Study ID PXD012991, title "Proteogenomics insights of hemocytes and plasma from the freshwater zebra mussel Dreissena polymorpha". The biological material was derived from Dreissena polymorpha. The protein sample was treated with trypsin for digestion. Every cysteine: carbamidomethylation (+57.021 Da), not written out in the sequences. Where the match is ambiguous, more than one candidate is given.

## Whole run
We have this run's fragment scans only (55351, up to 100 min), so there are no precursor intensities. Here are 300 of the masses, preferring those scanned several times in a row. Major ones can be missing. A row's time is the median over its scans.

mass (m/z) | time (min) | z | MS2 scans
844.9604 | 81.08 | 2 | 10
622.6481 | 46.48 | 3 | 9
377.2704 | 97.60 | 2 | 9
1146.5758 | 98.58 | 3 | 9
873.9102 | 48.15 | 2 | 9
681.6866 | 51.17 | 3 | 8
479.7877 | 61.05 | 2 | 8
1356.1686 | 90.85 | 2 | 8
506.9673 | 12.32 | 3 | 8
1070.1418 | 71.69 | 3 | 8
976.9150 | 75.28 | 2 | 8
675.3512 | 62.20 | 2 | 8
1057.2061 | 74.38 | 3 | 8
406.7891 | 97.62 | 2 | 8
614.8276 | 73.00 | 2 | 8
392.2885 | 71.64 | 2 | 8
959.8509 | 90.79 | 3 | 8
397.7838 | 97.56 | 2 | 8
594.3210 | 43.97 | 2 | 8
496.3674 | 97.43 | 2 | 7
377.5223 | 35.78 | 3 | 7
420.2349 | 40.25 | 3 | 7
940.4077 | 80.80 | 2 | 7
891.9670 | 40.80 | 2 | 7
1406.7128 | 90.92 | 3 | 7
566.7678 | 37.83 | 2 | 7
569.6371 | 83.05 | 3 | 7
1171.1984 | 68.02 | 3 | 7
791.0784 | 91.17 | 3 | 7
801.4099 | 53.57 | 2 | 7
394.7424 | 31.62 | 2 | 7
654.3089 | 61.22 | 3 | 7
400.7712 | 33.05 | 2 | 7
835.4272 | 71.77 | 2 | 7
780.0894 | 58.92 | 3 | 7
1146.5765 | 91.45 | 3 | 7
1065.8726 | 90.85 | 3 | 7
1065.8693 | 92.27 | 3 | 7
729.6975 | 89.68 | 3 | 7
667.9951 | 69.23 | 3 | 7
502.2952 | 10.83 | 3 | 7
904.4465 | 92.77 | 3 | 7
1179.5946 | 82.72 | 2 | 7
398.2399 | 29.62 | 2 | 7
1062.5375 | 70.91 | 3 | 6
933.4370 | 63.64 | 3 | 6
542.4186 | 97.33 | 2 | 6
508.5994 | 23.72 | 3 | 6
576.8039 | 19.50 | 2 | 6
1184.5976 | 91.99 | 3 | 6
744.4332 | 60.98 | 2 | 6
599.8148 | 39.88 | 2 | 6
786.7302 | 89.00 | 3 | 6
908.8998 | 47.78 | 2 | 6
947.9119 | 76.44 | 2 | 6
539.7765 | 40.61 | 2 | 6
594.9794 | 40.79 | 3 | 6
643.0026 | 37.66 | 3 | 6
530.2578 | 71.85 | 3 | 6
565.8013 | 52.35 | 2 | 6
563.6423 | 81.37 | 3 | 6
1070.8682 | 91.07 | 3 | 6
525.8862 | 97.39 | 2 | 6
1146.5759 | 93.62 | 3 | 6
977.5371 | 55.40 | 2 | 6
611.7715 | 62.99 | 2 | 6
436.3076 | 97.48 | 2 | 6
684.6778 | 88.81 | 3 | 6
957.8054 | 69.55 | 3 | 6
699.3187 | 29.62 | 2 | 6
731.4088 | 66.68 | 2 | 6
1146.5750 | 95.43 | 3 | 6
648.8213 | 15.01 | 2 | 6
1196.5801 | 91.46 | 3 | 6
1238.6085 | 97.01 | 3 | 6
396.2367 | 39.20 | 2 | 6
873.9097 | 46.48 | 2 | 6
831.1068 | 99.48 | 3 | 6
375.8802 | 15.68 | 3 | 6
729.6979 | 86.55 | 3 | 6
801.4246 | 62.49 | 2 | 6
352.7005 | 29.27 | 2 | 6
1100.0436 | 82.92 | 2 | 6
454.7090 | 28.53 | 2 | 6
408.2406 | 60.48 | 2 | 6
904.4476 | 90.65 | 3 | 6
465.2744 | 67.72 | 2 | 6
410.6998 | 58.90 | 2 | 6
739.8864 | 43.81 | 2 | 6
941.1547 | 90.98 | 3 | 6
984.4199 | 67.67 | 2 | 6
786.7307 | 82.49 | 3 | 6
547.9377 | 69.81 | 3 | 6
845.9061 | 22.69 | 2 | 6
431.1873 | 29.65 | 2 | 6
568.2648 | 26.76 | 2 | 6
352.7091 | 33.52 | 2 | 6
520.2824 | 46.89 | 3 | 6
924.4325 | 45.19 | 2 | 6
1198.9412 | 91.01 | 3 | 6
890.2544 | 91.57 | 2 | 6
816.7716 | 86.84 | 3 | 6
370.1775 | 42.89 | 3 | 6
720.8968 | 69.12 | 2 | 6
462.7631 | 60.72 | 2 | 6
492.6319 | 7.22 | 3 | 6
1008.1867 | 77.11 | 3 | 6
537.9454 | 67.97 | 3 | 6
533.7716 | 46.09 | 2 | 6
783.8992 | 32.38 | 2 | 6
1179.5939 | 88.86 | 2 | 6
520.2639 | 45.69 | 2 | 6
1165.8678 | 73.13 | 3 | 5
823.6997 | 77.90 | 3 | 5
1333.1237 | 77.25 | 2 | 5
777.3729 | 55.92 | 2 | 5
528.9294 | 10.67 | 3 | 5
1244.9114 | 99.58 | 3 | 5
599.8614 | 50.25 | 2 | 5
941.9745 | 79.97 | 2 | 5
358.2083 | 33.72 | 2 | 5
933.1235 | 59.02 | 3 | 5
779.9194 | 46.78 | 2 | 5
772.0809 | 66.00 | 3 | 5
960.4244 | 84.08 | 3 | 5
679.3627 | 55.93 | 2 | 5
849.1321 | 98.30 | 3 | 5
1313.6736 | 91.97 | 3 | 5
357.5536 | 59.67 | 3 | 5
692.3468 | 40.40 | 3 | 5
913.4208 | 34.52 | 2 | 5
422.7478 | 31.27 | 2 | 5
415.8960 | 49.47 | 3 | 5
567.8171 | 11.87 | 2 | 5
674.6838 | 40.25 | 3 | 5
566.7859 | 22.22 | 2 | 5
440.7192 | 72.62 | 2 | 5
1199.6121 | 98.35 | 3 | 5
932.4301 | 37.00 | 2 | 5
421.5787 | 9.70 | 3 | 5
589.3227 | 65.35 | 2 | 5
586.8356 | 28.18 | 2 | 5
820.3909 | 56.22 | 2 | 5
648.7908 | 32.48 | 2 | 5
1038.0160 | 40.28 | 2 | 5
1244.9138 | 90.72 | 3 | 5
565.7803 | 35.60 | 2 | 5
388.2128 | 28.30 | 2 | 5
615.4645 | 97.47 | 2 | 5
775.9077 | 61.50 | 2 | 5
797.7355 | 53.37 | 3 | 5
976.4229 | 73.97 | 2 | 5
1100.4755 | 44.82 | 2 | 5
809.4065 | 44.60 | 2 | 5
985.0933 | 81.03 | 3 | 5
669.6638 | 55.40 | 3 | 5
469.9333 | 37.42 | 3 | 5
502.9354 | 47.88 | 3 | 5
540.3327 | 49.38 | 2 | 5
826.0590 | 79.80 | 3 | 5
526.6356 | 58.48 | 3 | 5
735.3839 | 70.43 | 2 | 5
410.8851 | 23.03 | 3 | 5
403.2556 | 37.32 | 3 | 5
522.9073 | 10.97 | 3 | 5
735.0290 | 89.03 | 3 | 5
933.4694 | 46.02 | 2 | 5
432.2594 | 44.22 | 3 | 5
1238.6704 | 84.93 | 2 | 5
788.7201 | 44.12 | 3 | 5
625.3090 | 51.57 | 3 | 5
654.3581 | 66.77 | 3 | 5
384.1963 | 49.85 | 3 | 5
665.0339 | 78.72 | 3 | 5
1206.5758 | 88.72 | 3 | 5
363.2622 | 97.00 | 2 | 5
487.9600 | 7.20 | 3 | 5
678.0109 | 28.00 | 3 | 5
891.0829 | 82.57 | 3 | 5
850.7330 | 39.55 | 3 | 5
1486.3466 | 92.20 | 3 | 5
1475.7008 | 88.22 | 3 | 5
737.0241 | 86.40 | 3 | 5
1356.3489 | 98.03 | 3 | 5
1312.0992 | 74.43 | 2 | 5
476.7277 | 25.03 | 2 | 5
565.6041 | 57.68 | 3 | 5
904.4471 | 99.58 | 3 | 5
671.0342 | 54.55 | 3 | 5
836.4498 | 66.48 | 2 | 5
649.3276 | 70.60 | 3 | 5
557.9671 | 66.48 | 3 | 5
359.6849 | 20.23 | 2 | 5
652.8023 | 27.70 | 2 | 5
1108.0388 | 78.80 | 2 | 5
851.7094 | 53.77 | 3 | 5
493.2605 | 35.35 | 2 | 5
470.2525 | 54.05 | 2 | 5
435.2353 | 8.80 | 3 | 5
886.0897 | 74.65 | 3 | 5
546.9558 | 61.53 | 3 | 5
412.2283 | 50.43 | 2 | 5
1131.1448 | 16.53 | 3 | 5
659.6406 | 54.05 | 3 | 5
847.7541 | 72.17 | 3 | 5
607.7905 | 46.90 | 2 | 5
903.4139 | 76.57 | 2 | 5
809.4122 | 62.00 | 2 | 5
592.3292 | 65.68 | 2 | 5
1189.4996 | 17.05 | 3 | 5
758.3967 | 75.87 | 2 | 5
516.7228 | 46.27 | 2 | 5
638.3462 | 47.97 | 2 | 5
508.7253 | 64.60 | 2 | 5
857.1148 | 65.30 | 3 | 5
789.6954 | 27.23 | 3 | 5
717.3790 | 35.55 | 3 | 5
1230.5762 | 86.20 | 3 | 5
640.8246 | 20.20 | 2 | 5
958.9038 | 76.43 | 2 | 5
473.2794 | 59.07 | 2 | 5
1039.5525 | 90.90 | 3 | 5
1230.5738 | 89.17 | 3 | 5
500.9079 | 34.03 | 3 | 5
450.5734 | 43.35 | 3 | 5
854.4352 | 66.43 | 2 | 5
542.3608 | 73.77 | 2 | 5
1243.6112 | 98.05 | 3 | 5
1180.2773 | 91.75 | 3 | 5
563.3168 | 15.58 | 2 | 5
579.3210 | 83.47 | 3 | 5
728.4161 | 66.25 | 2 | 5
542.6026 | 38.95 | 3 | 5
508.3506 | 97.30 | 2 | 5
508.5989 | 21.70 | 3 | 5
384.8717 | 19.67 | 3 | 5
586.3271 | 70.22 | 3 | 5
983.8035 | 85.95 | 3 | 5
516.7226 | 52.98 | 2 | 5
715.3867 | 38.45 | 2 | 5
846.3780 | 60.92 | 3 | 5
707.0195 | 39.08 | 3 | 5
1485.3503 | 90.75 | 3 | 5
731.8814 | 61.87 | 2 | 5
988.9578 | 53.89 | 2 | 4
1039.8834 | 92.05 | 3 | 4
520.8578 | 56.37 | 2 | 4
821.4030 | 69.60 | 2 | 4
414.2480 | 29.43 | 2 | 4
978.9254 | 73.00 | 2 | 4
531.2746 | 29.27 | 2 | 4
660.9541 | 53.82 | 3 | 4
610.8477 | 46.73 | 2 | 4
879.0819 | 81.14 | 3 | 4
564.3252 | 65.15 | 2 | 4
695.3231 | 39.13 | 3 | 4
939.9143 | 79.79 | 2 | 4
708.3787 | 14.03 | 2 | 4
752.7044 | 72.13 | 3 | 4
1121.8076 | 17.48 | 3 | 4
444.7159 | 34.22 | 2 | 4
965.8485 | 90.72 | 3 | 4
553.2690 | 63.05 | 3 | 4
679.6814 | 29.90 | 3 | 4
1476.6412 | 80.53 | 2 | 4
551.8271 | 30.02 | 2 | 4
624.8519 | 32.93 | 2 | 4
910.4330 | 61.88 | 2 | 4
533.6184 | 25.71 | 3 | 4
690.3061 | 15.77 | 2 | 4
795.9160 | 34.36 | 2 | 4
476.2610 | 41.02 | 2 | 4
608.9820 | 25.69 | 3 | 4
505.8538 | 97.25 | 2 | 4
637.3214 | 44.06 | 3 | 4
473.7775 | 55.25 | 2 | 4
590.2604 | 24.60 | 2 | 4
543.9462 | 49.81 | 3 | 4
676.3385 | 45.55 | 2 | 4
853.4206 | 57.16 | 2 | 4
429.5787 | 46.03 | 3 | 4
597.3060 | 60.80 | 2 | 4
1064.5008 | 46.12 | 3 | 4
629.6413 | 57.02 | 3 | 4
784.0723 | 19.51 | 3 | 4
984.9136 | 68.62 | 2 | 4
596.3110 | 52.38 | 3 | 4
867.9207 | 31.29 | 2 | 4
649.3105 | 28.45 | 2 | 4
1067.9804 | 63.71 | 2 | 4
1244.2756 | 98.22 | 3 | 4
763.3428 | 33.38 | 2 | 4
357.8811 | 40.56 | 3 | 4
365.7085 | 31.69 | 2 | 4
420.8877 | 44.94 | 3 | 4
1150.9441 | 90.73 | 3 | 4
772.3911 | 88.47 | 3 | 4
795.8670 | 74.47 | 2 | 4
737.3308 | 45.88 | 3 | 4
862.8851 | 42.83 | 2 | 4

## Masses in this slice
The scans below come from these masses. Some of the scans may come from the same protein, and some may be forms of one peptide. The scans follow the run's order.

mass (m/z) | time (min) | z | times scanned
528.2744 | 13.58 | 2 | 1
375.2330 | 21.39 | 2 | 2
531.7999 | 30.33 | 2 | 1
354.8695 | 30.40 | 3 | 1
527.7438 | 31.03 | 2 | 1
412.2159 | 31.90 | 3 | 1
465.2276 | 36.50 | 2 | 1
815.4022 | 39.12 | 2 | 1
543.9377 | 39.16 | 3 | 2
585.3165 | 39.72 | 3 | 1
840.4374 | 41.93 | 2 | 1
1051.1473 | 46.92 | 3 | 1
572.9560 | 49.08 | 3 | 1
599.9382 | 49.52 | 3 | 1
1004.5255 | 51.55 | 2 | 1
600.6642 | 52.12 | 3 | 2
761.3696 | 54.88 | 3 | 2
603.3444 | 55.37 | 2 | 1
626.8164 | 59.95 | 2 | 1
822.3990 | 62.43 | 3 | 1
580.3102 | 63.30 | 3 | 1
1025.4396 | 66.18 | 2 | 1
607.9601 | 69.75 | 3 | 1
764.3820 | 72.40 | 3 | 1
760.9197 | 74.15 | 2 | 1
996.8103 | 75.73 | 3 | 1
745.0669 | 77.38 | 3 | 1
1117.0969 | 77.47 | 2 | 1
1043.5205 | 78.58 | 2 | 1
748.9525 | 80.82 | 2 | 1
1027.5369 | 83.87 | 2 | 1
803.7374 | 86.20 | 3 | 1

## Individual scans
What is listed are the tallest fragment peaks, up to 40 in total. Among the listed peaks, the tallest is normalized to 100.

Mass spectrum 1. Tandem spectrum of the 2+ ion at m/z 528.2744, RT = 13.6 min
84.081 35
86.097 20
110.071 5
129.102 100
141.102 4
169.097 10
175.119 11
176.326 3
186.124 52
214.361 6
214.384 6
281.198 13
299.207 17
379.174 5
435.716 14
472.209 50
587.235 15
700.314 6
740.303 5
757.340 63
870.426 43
Labelled peaks: 175.119 is y1, 472.209 is y3, 587.235 is y4, 700.314 is y5, 757.340 is y6, 379.174 is y6++, 870.426 is y7, 435.716 is y7++, 186.124 is b2, 299.207 is b3, 169.097 is b2-NH3, 281.198 is b3-H2O, 84.081 is imm K-NH3, 86.097 is imm L/I, 110.071 is imm H
Suggested sequence: GKIGLDHCR
Reliability: 0.99

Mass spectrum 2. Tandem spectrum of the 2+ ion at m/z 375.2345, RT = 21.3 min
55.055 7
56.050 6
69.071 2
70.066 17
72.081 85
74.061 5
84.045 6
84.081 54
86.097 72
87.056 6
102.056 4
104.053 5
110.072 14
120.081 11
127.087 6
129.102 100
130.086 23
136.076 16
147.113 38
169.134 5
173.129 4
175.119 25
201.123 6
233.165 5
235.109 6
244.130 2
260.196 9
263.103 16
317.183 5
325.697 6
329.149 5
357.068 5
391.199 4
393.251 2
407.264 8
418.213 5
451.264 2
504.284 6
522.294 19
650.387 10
Labelled peaks: -
Suggested sequence: unassigned

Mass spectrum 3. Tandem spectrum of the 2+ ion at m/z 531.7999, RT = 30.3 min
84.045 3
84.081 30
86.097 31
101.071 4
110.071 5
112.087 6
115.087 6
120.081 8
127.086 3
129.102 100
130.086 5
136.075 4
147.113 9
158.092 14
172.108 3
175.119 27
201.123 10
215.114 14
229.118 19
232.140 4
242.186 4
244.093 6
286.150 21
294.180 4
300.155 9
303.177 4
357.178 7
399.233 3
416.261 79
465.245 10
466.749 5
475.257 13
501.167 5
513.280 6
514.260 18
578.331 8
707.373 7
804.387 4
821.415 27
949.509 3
Labelled peaks: 147.113 is y1, 294.180 is y2, 465.245 is y4, 578.331 is y5, 707.373 is y6, 821.415 is y7, 949.509 is y8, 475.257 is y8++, 242.186 is b2, 129.102 is y1-H2O, 130.086 is y1-NH3, 804.387 is y7-NH3, 466.749 is y8-NH3++, 300.155 is int ELG, 357.178 is int NEL, 84.045 is imm E-H2O, 84.081 is imm K-NH3, 86.097 is imm L/I, 120.081 is imm F
Suggested sequence: IKNELGNFK
Reliability: 0.99

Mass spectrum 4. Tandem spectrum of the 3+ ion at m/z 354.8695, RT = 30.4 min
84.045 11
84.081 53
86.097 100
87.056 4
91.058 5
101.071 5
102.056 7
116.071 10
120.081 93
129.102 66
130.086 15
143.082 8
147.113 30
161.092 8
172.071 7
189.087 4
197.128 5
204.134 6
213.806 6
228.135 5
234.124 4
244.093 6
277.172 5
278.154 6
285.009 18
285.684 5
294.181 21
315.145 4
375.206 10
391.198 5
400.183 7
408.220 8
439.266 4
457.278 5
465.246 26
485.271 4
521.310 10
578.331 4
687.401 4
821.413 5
Same neutral mass as scan 3, in a different charge state and at about the same time. The peaks in common include that scan's y1, y2, y4, y5 and y7.
Labelled peaks: 147.113 is y1, 294.181 is y2, 408.220 is y3, 465.246 is y4, 578.331 is y5, 821.413 is y7, 485.271 is b4, 129.102 is y1-H2O, 130.086 is y1-NH3, 391.198 is y3-NH3, 457.278 is a4, 172.071 is int GN, 244.093 is int NE, 84.045 is imm E-H2O, 84.081 is imm K-NH3, 86.097 is imm L/I, 87.056 is imm N, 102.056 is imm E, 120.081 is imm F
Suggested sequence: IKNELGNFK
Reliability: 0.99

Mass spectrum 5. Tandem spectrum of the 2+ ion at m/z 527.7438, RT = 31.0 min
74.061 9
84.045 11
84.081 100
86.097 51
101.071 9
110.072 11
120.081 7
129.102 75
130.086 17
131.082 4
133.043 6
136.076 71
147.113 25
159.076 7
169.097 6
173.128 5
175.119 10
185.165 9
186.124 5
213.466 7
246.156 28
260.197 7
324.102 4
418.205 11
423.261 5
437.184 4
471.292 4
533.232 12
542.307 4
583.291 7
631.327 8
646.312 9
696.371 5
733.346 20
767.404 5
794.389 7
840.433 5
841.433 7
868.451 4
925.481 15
Labelled peaks: 175.119 is y1, 246.156 is y2, 418.205 is y4, 533.232 is y5, 646.312 is y6, 733.346 is y7, 159.076 is b2, 74.061 is a1, 131.082 is a2, 86.097 is imm L/I, 136.076 is imm Y
Suggested sequence: TGYSIDGDAR
Reliability: 0.99

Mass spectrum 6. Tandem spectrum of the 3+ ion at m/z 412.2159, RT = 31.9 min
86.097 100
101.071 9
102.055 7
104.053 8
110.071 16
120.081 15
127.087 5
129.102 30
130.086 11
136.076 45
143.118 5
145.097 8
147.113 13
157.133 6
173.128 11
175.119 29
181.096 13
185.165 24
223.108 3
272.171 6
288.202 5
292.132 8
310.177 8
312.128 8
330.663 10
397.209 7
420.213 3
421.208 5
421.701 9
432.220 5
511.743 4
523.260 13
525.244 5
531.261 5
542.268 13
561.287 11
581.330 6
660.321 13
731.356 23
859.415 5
Labelled peaks: 175.119 is y1, 523.260 is y4, 660.321 is y5, 330.663 is y5++, 731.356 is y6, 859.415 is y7, 511.743 is y8++, 421.208 is y7-H2O++, 421.701 is y7-NH3++, 185.165 is a2, 86.097 is imm L/I, 101.071 is imm Q, 110.071 is imm H, 120.081 is imm F, 136.076 is imm Y
Suggested sequence: LVYQAHFNSR
Reliability: 0.99

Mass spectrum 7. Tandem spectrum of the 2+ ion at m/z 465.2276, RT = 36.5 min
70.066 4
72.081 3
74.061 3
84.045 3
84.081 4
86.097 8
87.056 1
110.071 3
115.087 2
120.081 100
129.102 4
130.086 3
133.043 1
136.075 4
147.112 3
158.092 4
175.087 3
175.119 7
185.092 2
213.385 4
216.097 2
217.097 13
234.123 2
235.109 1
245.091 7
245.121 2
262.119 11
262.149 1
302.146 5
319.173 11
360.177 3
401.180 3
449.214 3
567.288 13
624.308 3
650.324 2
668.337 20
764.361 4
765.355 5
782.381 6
Labelled peaks: 175.119 is y1, 262.149 is y2, 319.173 is y3, 567.288 is y5, 668.337 is y6, 782.381 is y7, 262.119 is b2, 158.092 is y1-NH3, 302.146 is y3-NH3, 449.214 is y4-NH3, 650.324 is y6-H2O, 765.355 is y7-NH3, 245.091 is b2-NH3, 234.123 is a2, 216.097 is int NT, 74.061 is imm T, 87.056 is imm N, 120.081 is imm F
Suggested sequence: FNTTFGSR
Reliability: 0.99

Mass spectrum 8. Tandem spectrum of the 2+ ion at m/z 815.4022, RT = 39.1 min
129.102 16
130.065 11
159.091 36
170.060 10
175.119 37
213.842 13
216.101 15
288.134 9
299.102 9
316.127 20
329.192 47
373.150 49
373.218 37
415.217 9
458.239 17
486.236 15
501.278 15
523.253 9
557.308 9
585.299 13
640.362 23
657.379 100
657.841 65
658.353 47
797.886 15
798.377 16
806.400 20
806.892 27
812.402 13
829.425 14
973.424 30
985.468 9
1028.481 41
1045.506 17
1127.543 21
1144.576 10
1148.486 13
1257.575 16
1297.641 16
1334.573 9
Labelled peaks: 175.119 is y1, 373.218 is y3, 657.379 is y5, 829.425 is y7, 415.217 is y7++, 1045.506 is y9, 523.253 is y9++, 1144.576 is y10, 657.841 is y12++, 316.127 is b2, 373.150 is b3, 486.236 is b4, 585.299 is b5, 973.424 is b9, 1257.575 is b11, 812.402 is y7-NH3, 1028.481 is y9-NH3, 1127.543 is y10-NH3, 1297.641 is y12-NH3, 288.134 is a2, 458.239 is a4, 557.308 is a5, 806.400 is prec-H2O++, 806.892 is prec-NH3++, 159.091 is imm W
Suggested sequence: WEGLVSEGDQRPTR
Reliability: 0.99

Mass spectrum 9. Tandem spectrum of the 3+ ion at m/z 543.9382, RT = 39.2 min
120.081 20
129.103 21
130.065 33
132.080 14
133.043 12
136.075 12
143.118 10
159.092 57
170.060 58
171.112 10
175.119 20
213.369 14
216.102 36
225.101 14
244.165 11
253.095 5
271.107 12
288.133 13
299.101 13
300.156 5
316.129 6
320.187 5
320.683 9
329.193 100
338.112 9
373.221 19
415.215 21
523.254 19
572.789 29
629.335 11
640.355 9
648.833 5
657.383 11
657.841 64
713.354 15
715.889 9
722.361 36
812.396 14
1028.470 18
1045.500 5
The same neutral mass as scan 8, in a different charge state and at about the same time. The peaks in common include that scan's b2, y1, y3, y5, y7++, y9, y9++ and y12++.
Labelled peaks: 175.119 is y1, 373.221 is y3, 657.383 is y5, 329.193 is y5++, 415.215 is y7++, 1045.500 is y9, 523.254 is y9++, 572.789 is y10++, 629.335 is y11++, 657.841 is y12++, 722.361 is y13++, 316.129 is b2, 640.355 is y5-NH3, 320.187 is y5-H2O++, 320.683 is y5-NH3++, 812.396 is y7-NH3, 1028.470 is y9-NH3, 648.833 is y12-H2O++, 713.354 is y13-H2O++, 288.133 is a2, 143.118 is int GL-CO, 171.112 is int GL, 300.156 is int EGL, 159.092 is imm W
Suggested sequence: WEGLVSEGDQRPTR
Reliability: 0.99

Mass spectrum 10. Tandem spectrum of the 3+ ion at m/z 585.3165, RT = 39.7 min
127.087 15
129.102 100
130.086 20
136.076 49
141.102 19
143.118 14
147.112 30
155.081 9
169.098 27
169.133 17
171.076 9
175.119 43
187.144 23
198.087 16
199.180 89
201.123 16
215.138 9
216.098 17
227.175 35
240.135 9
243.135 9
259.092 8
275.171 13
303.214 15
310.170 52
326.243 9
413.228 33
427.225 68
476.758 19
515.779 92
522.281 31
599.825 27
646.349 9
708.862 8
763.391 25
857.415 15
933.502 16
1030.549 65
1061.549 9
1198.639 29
Labelled peaks: 147.112 is y1, 303.214 is y2, 763.391 is y6, 933.502 is y8, 1030.549 is y9, 515.779 is y9++, 1198.639 is y11, 599.825 is y11++, 227.175 is b2, 129.102 is y1-H2O, 130.086 is y1-NH3, 199.180 is a2, 240.135 is int APA
Suggested sequence: IIEEAPAPGLTEETRK
Reliability: 0.90

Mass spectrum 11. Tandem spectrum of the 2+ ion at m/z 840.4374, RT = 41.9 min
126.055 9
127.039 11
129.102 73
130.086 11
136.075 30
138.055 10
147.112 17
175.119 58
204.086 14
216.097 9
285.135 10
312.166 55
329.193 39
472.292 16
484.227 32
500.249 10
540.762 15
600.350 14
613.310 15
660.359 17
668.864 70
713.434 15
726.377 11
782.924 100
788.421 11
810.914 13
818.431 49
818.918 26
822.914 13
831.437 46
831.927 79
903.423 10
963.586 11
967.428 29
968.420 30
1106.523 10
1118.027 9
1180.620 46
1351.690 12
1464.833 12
Labelled peaks: 175.119 is y1, 329.193 is y3, 600.350 is y6, 713.434 is y7, 963.586 is y9, 1180.620 is y11, 668.864 is y12++, 726.377 is y13++, 782.924 is y14++, 500.249 is b4, 967.428 is b8, 484.227 is b8++, 540.762 is b9++, 1351.690 is b12, 312.166 is y3-NH3, 660.359 is y12-NH3++, 831.437 is prec-H2O++, 831.927 is prec-NH3++
Suggested sequence: DLDRGCHLLVATPGR
Reliability: 0.99

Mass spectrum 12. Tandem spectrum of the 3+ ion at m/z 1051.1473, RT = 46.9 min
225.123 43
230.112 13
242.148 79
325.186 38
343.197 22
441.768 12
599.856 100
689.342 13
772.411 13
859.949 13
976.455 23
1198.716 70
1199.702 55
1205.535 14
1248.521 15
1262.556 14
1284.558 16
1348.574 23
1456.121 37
Labelled peaks: -
Suggested sequence: unknown

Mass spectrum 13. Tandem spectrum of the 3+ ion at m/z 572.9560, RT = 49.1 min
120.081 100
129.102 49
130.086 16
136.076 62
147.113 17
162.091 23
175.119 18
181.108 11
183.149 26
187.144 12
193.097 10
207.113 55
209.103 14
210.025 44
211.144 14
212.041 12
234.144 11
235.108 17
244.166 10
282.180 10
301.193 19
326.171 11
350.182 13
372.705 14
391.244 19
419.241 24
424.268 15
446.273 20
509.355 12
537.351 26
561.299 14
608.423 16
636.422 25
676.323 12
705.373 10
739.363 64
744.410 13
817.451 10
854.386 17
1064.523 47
Labelled peaks: 147.113 is y1, 739.363 is y7, 854.386 is y8, 1064.523 is y10, 235.108 is b2, 129.102 is y1-H2O, 130.086 is y1-NH3, 207.113 is a2, 181.108 is int AH-CO, 183.149 is int PL-CO, 209.103 is int AH, 211.144 is int PL, 282.180 is int PLA, 326.171 is int PID, 419.241 is int PLAH, 120.081 is imm F, 136.076 is imm Y
Suggested sequence: FSPLAHPIDPSASSYK
Reliability: 0.90

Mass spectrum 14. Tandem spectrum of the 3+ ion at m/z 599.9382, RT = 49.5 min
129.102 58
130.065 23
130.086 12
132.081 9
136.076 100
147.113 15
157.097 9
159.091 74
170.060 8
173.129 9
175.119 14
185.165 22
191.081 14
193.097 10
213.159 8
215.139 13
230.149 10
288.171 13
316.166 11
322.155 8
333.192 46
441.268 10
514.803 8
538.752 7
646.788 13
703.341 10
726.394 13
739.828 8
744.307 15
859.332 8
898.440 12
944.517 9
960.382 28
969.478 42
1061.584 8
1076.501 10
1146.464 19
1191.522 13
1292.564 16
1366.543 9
Labelled peaks: 147.113 is y1, 333.192 is y2, 703.341 is y6, 1076.501 is y9, 538.752 is y9++, 1191.522 is y10, 1292.564 is y11, 646.788 is y11++, 739.828 is y12++, 157.097 is b2, 130.086 is y1-NH3, 316.166 is y2-NH3, 129.102 is a2, 136.076 is imm Y, 159.091 is imm W
Suggested sequence: VGYWTDCGRPGTDWK
Reliability: 0.99

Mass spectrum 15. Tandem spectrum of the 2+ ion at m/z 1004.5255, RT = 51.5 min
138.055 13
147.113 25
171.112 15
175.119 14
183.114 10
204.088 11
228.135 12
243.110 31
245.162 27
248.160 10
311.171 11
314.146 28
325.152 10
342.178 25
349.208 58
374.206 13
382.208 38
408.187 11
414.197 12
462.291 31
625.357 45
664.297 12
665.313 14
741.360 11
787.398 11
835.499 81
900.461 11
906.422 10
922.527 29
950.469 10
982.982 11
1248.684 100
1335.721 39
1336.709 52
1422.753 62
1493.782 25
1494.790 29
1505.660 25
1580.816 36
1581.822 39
Labelled peaks: 147.113 is y1, 248.160 is y2, 349.208 is y3, 462.291 is y4, 625.357 is y5, 835.499 is y7, 922.527 is y8, 1248.684 is y11, 1335.721 is y12, 1422.753 is y13, 1493.782 is y14, 1580.816 is y15, 171.112 is b2, 228.135 is b3, 741.360 is b9-H2O, 243.110 is int GGQ, 314.146 is int GGQA, 374.206 is int PIY, 414.197 is int SPTQ, 1494.790 is y14 iso1, 1581.822 is y15 iso1
Suggested sequence: LGGQASASSPTQSPIYITTK as its M+1 isotope
Reliability: 0.99

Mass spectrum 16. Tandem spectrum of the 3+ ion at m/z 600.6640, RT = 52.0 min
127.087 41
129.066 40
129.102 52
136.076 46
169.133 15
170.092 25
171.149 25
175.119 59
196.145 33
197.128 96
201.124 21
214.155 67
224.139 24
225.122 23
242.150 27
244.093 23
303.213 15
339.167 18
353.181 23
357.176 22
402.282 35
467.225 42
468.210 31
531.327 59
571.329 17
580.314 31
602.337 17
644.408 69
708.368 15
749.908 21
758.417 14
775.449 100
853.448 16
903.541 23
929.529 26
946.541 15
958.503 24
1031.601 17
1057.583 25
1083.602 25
Labelled peaks: -
Suggested sequence: no reliable match

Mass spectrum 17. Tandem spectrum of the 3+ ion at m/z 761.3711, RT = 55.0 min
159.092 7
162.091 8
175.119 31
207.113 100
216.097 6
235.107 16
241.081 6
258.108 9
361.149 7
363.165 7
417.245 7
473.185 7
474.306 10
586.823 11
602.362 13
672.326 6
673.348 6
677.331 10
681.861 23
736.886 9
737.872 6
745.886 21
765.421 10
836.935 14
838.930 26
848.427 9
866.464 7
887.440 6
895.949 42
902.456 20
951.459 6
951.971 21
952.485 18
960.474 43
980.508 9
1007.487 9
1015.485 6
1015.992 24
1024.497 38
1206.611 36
Labelled peaks: 175.119 is y1, 474.306 is y4, 602.362 is y5, 765.421 is y6, 866.464 is y7, 980.508 is y8, 1206.611 is y10, 681.861 is y11++, 745.886 is y12++, 838.930 is y13++, 895.949 is y14++, 960.474 is y15++, 1024.497 is y16++, 235.107 is b2, 363.165 is b3, 673.348 is y11-NH3++, 736.886 is y12-H2O++, 887.440 is y14-NH3++, 951.459 is y15-H2O++, 951.971 is y15-NH3++, 1015.485 is y16-H2O++, 1015.992 is y16-NH3++, 207.113 is a2, 216.097 is int NT, 258.108 is int QE, 159.092 is imm W
Suggested sequence: SFQENWQRPENTYQSVIR
Reliability: 0.99

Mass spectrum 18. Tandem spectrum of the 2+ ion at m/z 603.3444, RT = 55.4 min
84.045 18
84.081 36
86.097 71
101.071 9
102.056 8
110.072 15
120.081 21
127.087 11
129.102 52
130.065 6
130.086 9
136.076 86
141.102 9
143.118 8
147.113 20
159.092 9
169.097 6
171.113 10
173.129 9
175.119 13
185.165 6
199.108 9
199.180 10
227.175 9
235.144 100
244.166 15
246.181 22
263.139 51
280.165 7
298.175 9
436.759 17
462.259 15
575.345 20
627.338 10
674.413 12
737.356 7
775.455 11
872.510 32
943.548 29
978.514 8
Labelled peaks: 147.113 is y1, 246.181 is y2, 462.259 is y4, 575.345 is y5, 674.413 is y6, 775.455 is y7, 872.510 is y8, 436.759 is y8++, 943.548 is y9, 263.139 is b2, 129.102 is y1-H2O, 130.086 is y1-NH3, 235.144 is a2, 141.102 is int AP-CO, 143.118 is int VA-CO, 169.097 is int AP, 171.113 is int VA, 199.108 is int PT, 280.165 is int PTV-H2O, 298.175 is int PTV, 627.338 is int PTVLTD, 84.081 is imm K-NH3, 86.097 is imm L/I, 136.076 is imm Y
Suggested sequence: YVAPTVLTDVK
Reliability: 0.99

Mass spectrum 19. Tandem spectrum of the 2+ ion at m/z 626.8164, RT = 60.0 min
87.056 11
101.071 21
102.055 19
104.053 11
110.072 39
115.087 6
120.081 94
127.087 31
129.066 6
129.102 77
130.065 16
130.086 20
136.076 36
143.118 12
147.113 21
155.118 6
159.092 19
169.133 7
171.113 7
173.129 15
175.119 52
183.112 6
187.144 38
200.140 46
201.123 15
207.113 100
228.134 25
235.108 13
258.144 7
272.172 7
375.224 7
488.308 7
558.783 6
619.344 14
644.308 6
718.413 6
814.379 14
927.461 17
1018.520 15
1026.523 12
Labelled peaks: 147.113 is y1, 375.224 is y3, 488.308 is y4, 619.344 is y5, 718.413 is y6, 1018.520 is y9, 235.108 is b2, 129.102 is y1-H2O, 130.086 is y1-NH3, 258.144 is y2-H2O, 207.113 is a2, 101.071 is imm Q, 102.055 is imm E, 104.053 is imm M, 120.081 is imm F
Suggested sequence: SFGDQVMLVEK
Reliability: 0.99

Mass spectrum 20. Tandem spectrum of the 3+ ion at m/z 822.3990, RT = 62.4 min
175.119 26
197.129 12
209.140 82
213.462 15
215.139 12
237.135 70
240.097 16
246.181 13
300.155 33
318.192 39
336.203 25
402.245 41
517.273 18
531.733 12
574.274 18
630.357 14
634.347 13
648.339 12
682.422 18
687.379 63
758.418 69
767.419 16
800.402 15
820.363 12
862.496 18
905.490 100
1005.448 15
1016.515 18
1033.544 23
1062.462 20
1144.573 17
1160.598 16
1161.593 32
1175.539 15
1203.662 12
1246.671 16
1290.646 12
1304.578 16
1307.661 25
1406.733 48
Labelled peaks: 175.119 is y1, 402.245 is y3, 517.273 is y4, 630.357 is y5, 687.379 is y6, 758.418 is y7, 905.490 is y8, 1033.544 is y9, 1161.593 is y10, 1290.646 is y11, 197.129 is b2, 820.363 is b7, 1005.448 is b9, 1062.462 is b10, 531.733 is b10++, 1175.539 is b11, 1304.578 is b12, 1016.515 is y9-NH3, 1144.573 is y10-NH3, 300.155 is int GLE
Suggested sequence: PVDQHQN(+0.98)GQGLEQQFAGLDINR
Reliability: 0.90

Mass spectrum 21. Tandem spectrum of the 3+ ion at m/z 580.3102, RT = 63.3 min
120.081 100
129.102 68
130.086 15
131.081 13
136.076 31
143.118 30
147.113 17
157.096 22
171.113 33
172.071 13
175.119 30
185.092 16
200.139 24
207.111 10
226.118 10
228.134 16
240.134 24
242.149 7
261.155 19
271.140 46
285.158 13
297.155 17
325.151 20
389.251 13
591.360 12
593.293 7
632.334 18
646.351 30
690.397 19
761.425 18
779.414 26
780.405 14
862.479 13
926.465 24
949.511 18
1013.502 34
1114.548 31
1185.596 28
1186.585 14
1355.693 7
Labelled peaks: 147.113 is y1, 261.155 is y2, 131.081 is y2++, 389.251 is y3, 632.334 is y5, 779.414 is y6, 926.465 is y7, 1013.502 is y8, 1114.548 is y9, 1185.596 is y10, 593.293 is y10++, 1355.693 is y12, 157.096 is b2, 271.140 is b3, 130.086 is y1-NH3, 129.102 is a2, 143.118 is int LG-CO, 171.113 is int LG, 172.071 is int GN, 200.139 is int NL-CO, 228.134 is int NL, 242.149 is int GLA, 285.158 is int GNL, 120.081 is imm F
Suggested sequence: VGNLGLATSFFNEKNK
Reliability: 0.99

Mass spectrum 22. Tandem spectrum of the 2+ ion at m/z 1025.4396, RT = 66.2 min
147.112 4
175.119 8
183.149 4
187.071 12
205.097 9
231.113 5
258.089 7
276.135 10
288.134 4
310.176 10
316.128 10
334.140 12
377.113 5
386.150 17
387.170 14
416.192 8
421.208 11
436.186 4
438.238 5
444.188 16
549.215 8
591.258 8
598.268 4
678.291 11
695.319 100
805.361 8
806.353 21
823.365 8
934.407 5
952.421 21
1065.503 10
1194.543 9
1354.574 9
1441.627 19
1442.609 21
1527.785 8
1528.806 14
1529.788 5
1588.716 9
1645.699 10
Labelled peaks: 147.112 is y1, 310.176 is y2, 438.238 is y3, 598.268 is y4, 695.319 is y5, 823.365 is y6, 952.421 is y7, 1065.503 is y8, 1194.543 is y9, 1354.574 is y10, 1441.627 is y11, 1645.699 is y13, 187.071 is b2, 334.140 is b3, 421.208 is y3-NH3, 806.353 is y6-NH3, 934.407 is y7-H2O, 316.128 is b3-H2O, 387.170 is b4-H2O, 444.188 is b5-H2O, 591.258 is b6-H2O, 678.291 is b7-H2O, 205.097 is int GF, 258.089 is int PC, 276.135 is int GFA, 377.113 is int SCE, 386.150 is int QPC, 549.215 is int PCQY
Suggested sequence: EGFAGFSCEIEQPCQYK
Reliability: 0.99

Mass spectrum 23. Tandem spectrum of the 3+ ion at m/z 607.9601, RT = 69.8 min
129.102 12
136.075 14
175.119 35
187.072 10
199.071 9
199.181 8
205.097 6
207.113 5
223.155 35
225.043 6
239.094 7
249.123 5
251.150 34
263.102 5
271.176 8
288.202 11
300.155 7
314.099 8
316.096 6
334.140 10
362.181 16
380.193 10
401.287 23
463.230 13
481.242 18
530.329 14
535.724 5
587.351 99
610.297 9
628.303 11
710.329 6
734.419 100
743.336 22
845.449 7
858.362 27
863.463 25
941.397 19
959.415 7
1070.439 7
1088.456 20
Labelled peaks: 175.119 is y1, 288.202 is y2, 401.287 is y3, 530.329 is y4, 587.351 is y5, 734.419 is y6, 863.463 is y7, 251.150 is b2, 380.193 is b3, 481.242 is b4, 628.303 is b5, 743.336 is b6, 858.362 is b7, 959.415 is b8, 1088.456 is b9, 271.176 is y2-NH3, 845.449 is y7-H2O, 362.181 is b3-H2O, 463.230 is b4-H2O, 610.297 is b5-H2O, 941.397 is b8-H2O, 1070.439 is b9-H2O, 535.724 is b9-H2O++, 223.155 is a2, 187.072 is int GE, 205.097 is int FG, 249.123 is int TF, 263.102 is int FD, 300.155 is int GEI, 334.140 is int EFG
Suggested sequence: HIETFDDTEFGEIIR
Reliability: 0.99

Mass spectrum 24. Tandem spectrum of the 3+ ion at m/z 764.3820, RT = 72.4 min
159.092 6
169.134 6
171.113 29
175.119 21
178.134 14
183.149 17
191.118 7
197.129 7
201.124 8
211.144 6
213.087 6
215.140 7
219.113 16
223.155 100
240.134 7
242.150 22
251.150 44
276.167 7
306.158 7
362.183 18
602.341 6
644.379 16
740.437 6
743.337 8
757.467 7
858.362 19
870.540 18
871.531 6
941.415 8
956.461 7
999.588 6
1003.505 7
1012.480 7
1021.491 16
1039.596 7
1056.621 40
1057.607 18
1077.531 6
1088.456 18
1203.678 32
Relative to scan 23, this peptide measures about 469.27 Da heavier. Recurring here: scan 23's b2, b6, b7 and b9. Shifted by that mass: that scan's y1 to 644.379 (y5 here), y2 to 757.467 (y6 here), y3 to 870.540 (y7 here), y4 to 999.588 (y8 here), y5 to 1056.621 (y9 here).
Labelled peaks: 644.379 is y5, 757.467 is y6, 870.540 is y7, 999.588 is y8, 1056.621 is y9, 1203.678 is y10, 602.341 is y10++, 956.461 is y16++, 1077.531 is y18++, 251.150 is b2, 743.337 is b6, 858.362 is b7, 1088.456 is b9, 740.437 is y6-NH3, 1039.596 is y9-NH3, 1012.480 is y17-NH3++, 362.183 is b3-H2O, 941.415 is b8-H2O, 223.155 is a2
Suggested sequence: HIETFDDTEFGEIIRNNIK
Reliability: 0.99

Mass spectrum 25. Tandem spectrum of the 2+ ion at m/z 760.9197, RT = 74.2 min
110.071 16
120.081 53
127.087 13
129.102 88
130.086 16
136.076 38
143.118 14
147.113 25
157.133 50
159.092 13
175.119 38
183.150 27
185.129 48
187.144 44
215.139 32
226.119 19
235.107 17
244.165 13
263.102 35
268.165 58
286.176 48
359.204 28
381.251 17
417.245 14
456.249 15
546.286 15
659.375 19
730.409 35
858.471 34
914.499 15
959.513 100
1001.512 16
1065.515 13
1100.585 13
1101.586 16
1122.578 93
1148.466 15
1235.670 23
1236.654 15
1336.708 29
Labelled peaks: 175.119 is y1, 417.245 is y3, 546.286 is y4, 659.375 is y5, 730.409 is y6, 858.471 is y7, 959.513 is y8, 1122.578 is y9, 1235.670 is y10, 1336.708 is y11, 185.129 is b2, 286.176 is b3, 268.165 is b3-H2O, 381.251 is b4-H2O, 157.133 is a2, 187.144 is int IT-CO, 215.139 is int IT, 136.076 is imm Y
Suggested sequence: AITLYTQALELER
Reliability: 0.99

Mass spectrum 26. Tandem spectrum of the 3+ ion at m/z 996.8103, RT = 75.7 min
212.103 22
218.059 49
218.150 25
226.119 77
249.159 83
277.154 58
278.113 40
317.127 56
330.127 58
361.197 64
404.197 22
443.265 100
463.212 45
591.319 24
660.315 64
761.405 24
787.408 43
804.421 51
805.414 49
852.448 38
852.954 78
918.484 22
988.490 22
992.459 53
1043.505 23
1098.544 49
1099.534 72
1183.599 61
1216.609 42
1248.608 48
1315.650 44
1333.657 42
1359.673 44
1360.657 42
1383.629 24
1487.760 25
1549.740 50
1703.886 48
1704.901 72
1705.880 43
Labelled peaks: 218.150 is y2, 660.315 is y6, 1098.544 is y10, 1703.886 is y17, 852.448 is y17++, 277.154 is b2, 249.159 is a2, 852.954 is y17++ iso1, 1704.901 is y17 iso1
Suggested sequence: IYAEDPNN(+0.98)SFMPGAGPLLHLSTPETDAK as its M+2 isotope
Reliability: 0.30
Other contenders: IYAEDPN(+0.98)NSFMPGAGPLLHLSTPETDAK as its M+2 isotope (prob. 0.25)

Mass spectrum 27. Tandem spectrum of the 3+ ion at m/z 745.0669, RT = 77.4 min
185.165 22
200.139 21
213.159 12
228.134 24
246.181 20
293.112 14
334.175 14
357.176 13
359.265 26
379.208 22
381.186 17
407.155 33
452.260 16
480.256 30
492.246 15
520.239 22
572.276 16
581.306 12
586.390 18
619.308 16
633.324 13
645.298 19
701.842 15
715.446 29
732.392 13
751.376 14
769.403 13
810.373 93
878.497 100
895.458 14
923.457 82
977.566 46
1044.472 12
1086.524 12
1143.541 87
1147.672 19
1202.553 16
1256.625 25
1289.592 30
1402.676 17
Labelled peaks: 246.181 is y2, 359.265 is y3, 586.390 is y5, 878.497 is y7, 977.566 is y8, 1147.672 is y10, 381.186 is b4, 480.256 is b5, 581.306 is b6, 810.373 is b9, 923.457 is b10, 1086.524 is b11, 1143.541 is b12, 572.276 is b12++, 1256.625 is b13, 452.260 is a5, 895.458 is a10, 185.165 is int LV-CO, 200.139 is int NI-CO, 213.159 is int LV, 228.134 is int NI, 293.112 is int YE, 334.175 is int IYG, 357.176 is int ENI, 407.155 is int YEN, 520.239 is int YENI
Suggested sequence: VGSHVTGGDIYGLVYENILVK
Reliability: 0.99

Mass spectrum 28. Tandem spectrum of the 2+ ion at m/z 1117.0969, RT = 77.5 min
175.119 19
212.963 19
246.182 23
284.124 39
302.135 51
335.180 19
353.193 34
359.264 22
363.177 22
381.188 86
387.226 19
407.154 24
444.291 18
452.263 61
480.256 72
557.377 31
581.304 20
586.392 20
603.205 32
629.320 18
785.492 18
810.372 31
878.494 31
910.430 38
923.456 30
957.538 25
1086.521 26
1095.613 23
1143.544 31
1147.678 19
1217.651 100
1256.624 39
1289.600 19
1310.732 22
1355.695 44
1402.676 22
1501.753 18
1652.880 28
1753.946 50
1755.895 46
The same neutral mass as scan 27, in a different charge state and at about the same time. Shared peaks include that scan's b11, b12, b13, y2, y3, y5, y7 and y10.
Labelled peaks: 246.182 is y2, 359.264 is y3, 586.392 is y5, 878.494 is y7, 1147.678 is y10, 1310.732 is y11, 1652.880 is y15, 1753.946 is y16, 381.188 is b4, 480.256 is b5, 581.304 is b6, 810.372 is b9, 923.456 is b10, 1086.521 is b11, 1143.544 is b12, 1256.624 is b13, 1355.695 is b14, 363.177 is b4-H2O, 353.193 is a4, 452.263 is a5, 407.154 is int YEN
Suggested sequence: VGSHVTGGDIYGLVYENILVK
Reliability: 0.99

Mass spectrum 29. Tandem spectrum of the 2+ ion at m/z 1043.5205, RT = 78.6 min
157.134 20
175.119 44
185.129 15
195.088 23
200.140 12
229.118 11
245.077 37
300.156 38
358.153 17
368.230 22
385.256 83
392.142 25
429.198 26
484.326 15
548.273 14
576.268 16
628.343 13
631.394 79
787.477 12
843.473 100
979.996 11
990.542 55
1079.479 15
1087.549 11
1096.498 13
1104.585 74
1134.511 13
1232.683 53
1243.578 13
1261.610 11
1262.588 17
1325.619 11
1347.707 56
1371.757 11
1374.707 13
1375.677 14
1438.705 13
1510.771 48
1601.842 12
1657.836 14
Labelled peaks: 175.119 is y1, 385.256 is y3, 484.326 is y4, 631.394 is y5, 843.473 is y7, 990.542 is y8, 1104.585 is y9, 1232.683 is y10, 1347.707 is y11, 1510.771 is y12, 1657.836 is y13, 185.129 is b2, 300.156 is b3, 429.198 is b4, 576.268 is b5, 1096.498 is b9, 368.230 is y3-NH3, 1087.549 is y9-NH3, 1079.479 is b9-NH3, 157.134 is a2, 548.273 is a5, 229.118 is int LD, 245.077 is int DE
Suggested sequence: ALDEFYDKNFPDFVPLR
Reliability: 0.99

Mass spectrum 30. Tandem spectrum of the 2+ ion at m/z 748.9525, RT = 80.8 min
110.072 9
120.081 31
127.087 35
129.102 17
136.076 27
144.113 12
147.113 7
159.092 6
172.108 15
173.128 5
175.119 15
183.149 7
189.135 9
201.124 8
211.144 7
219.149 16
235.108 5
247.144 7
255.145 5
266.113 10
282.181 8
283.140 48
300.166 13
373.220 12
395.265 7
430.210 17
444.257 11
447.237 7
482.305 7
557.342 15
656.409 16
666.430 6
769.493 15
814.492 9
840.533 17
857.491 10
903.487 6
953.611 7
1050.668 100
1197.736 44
Labelled peaks: 175.119 is y1, 373.220 is y3, 444.257 is y4, 557.342 is y5, 656.409 is y6, 769.493 is y7, 840.533 is y8, 953.611 is y9, 1050.668 is y10, 1197.736 is y11, 300.166 is b2, 447.237 is b3, 283.140 is b2-NH3, 430.210 is b3-NH3, 144.113 is a1, 183.149 is int PL-CO, 211.144 is int PL, 282.181 is int PLA, 395.265 is int PLAL, 120.081 is imm F
Suggested sequence: K(+43.01)QFPLALVLAPTR
Reliability: 0.65
Other contenders: (+43.01)-KQFPLALVLAPTR (prob. 0.25)

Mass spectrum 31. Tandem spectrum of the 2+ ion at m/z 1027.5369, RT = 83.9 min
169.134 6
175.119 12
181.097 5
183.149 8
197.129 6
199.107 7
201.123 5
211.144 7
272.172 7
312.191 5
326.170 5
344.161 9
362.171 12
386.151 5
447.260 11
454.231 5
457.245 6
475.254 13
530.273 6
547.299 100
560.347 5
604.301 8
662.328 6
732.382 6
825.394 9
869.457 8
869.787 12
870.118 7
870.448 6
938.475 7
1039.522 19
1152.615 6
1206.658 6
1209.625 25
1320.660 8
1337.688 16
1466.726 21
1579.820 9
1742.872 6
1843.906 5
Labelled peaks: 175.119 is y1, 547.299 is y4, 662.328 is y5, 825.394 is y6, 938.475 is y7, 1039.522 is y8, 1152.615 is y9, 1209.625 is y10, 1337.688 is y11, 1466.726 is y12, 1579.820 is y13, 1742.872 is y14, 1843.906 is y15, 211.144 is b2, 312.191 is b3, 475.254 is b4, 530.273 is y4-NH3, 1320.660 is y11-NH3, 457.245 is b4-H2O, 183.149 is a2, 447.260 is a4, 181.097 is int PT-H2O, 199.107 is int PT, 344.161 is int PTY-H2O, 362.171 is int PTY, 604.301 is int PTYLE
Suggested sequence: IPTYLEQGLTLYDPFQR
Reliability: 0.99

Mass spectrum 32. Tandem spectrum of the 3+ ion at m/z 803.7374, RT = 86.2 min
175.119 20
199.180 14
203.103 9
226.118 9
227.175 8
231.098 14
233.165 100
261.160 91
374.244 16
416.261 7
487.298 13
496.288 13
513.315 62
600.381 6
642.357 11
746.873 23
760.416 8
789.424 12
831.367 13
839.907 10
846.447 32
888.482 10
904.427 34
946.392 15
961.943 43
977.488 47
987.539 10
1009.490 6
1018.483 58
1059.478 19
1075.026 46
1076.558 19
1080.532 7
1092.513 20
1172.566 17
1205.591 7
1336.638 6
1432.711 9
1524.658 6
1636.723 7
Labelled peaks: 175.119 is y1, 416.261 is y3, 513.315 is y4, 642.357 is y5, 789.424 is y6, 846.447 is y7, 977.488 is y8, 1092.513 is y9, 1205.591 is y10, 1336.638 is y11, 746.873 is y12++, 839.907 is y14++, 904.427 is y15++, 961.943 is y16++, 1018.483 is y17++, 1075.026 is y18++, 261.160 is b2, 374.244 is b3, 1432.711 is b12, 496.288 is y4-NH3, 233.165 is a2, 199.180 is int LI-CO, 226.118 is int PQ, 227.175 is int LI
Suggested sequence: FLILDEADRMLDMGFEPQIR
Reliability: 0.99

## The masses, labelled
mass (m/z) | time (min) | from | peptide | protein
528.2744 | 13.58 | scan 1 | GKIGLDHCR | RNA helicase (A0A9D4JDD9)
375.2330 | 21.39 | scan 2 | not assigned | -
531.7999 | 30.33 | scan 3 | IKNELGNFK | Sushi, von Willebrand factor type A, EGF and pentraxin domain-containing protein 1 (A0A9D4J685)
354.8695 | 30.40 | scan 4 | IKNELGNFK | Sushi, von Willebrand factor type A, EGF and pentraxin domain-containing protein 1 (A0A9D4J685)
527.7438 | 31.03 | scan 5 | TGYSIDGDAR | Sushi, von Willebrand factor type A, EGF and pentraxin domain-containing protein 1 (A0A9D4J685)
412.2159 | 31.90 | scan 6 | LVYQAHFNSR | Sushi, von Willebrand factor type A, EGF and pentraxin domain-containing protein 1 (A0A9D4J685)
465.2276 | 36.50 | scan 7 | FNTTFGSR | RNA helicase (A0A9D4JDD9)
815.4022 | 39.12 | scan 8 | WEGLVSEGDQRPTR | RNA helicase (A0A9D4JDD9)
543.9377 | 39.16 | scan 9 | WEGLVSEGDQRPTR | RNA helicase (A0A9D4JDD9)
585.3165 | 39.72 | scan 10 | IIEEAPAPGLTEETRK | Methylcrotonoyl-CoA carboxylase subunit alpha, mitochondrial (A0A9D4LFF0)
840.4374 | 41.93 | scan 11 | DLDRGCHLLVATPGR | RNA helicase (A0A9D4JDD9)
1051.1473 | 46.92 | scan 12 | not assigned | -
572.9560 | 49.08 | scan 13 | FSPLAHPIDPSASSYK | Suppressor of G2 allele of SKP1 (A0A9D4H8V2)
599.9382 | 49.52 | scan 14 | VGYWTDCGRPGTDWK | lysozyme (A0A9D4EFK7)
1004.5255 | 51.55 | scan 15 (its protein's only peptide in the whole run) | LGGQASASSPTQSPIYITTK as its M+1 isotope | Sister chromatid cohesion protein PDS5 homolog A (A0A9D4KGW4) (rests on one peptide)
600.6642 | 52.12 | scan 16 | not assigned | -
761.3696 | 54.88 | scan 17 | SFQENWQRPENTYQSVIR | Sushi, von Willebrand factor type A, EGF and pentraxin domain-containing protein 1 (A0A9D4J685)
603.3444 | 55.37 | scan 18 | YVAPTVLTDVK | Aldehyde dehydrogenase (A0A9D4S0V5)
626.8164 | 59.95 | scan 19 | SFGDQVMLVEK | Methylcrotonoyl-CoA carboxylase subunit alpha, mitochondrial (A0A9D4LFF0)
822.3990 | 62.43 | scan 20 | PVDQHQN(+0.98)GQGLEQQFAGLDINR | RNA helicase (A0A9D4JDD9)
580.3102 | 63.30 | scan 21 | VGNLGLATSFFNEKNK | RNA helicase (A0A9D4JDD9)
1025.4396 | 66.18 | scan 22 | EGFAGFSCEIEQPCQYK | Sushi, von Willebrand factor type A, EGF and pentraxin domain-containing protein 1 (A0A9D4J685)
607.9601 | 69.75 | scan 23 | HIETFDDTEFGEIIR | RNA helicase (A0A9D4JDD9)
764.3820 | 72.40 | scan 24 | HIETFDDTEFGEIIRNNIK | RNA helicase (A0A9D4JDD9)
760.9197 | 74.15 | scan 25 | AITLYTQALELER | Suppressor of G2 allele of SKP1 (A0A9D4H8V2)
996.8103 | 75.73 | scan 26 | IYAEDPNN(+0.98)SFMPGAGPLLHLSTPETDAK as its M+2 isotope (only a guess) | Methylcrotonoyl-CoA carboxylase subunit alpha, mitochondrial (A0A9D4LFF0), if the peptide is right
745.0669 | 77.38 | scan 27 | VGSHVTGGDIYGLVYENILVK | H(+)-transporting two-sector ATPase (A0A9D3YIE1)
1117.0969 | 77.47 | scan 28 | VGSHVTGGDIYGLVYENILVK | H(+)-transporting two-sector ATPase (A0A9D3YIE1)
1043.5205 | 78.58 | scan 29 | ALDEFYDKNFPDFVPLR | H(+)-transporting two-sector ATPase (A0A9D3YIE1)
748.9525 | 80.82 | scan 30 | K(+43.01)QFPLALVLAPTR (site uncertain) | RNA helicase (A0A9D4JDD9)
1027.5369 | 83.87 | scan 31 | IPTYLEQGLTLYDPFQR | a variant or close relative of Sushi, von Willebrand factor type A, EGF and pentraxin domain-containing protein 1 (A0A9D4J685)
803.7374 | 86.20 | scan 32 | FLILDEADRMLDMGFEPQIR | RNA helicase (A0A9D4JDD9)

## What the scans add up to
- Scans 1, 7, 8, 9, 11, 20, 21, 23, 24, 30 and 32: 10 peptides of RNA helicase (DPMN_135998, A0A9D4JDD9). These scans cover residues 2-23, 203-216, 291-309, 378-390, 426-440, 448-476, 661-676 and 720-727 of its 784 residues.
- Scans 3, 4, 5, 6, 17, 22 and 31: 6 peptides of Sushi, von Willebrand factor type A, EGF and pentraxin domain-containing protein 1 (DPMN_153624, A0A9D4J685) or of its close relatives.
- Scans 10 and 19: 2 peptides of Methylcrotonoyl-CoA carboxylase subunit alpha, mitochondrial (DPMN_100243, A0A9D4LFF0). These scans cover residues 216-226 and 263-278 of its 600 residues. Scan 26 may belong here too.
- Scans 13 and 25: 2 peptides of Suppressor of G2 allele of SKP1 (DPMN_103865, A0A9D4H8V2). These scans cover residues 21-33 and 211-226 of its 357 residues.
- Scans 27, 28 and 29: 2 peptides of H(+)-transporting two-sector ATPase (DPMN_076051, A0A9D3YIE1). These scans cover residues 148-168 and 465-481 of its 622 residues.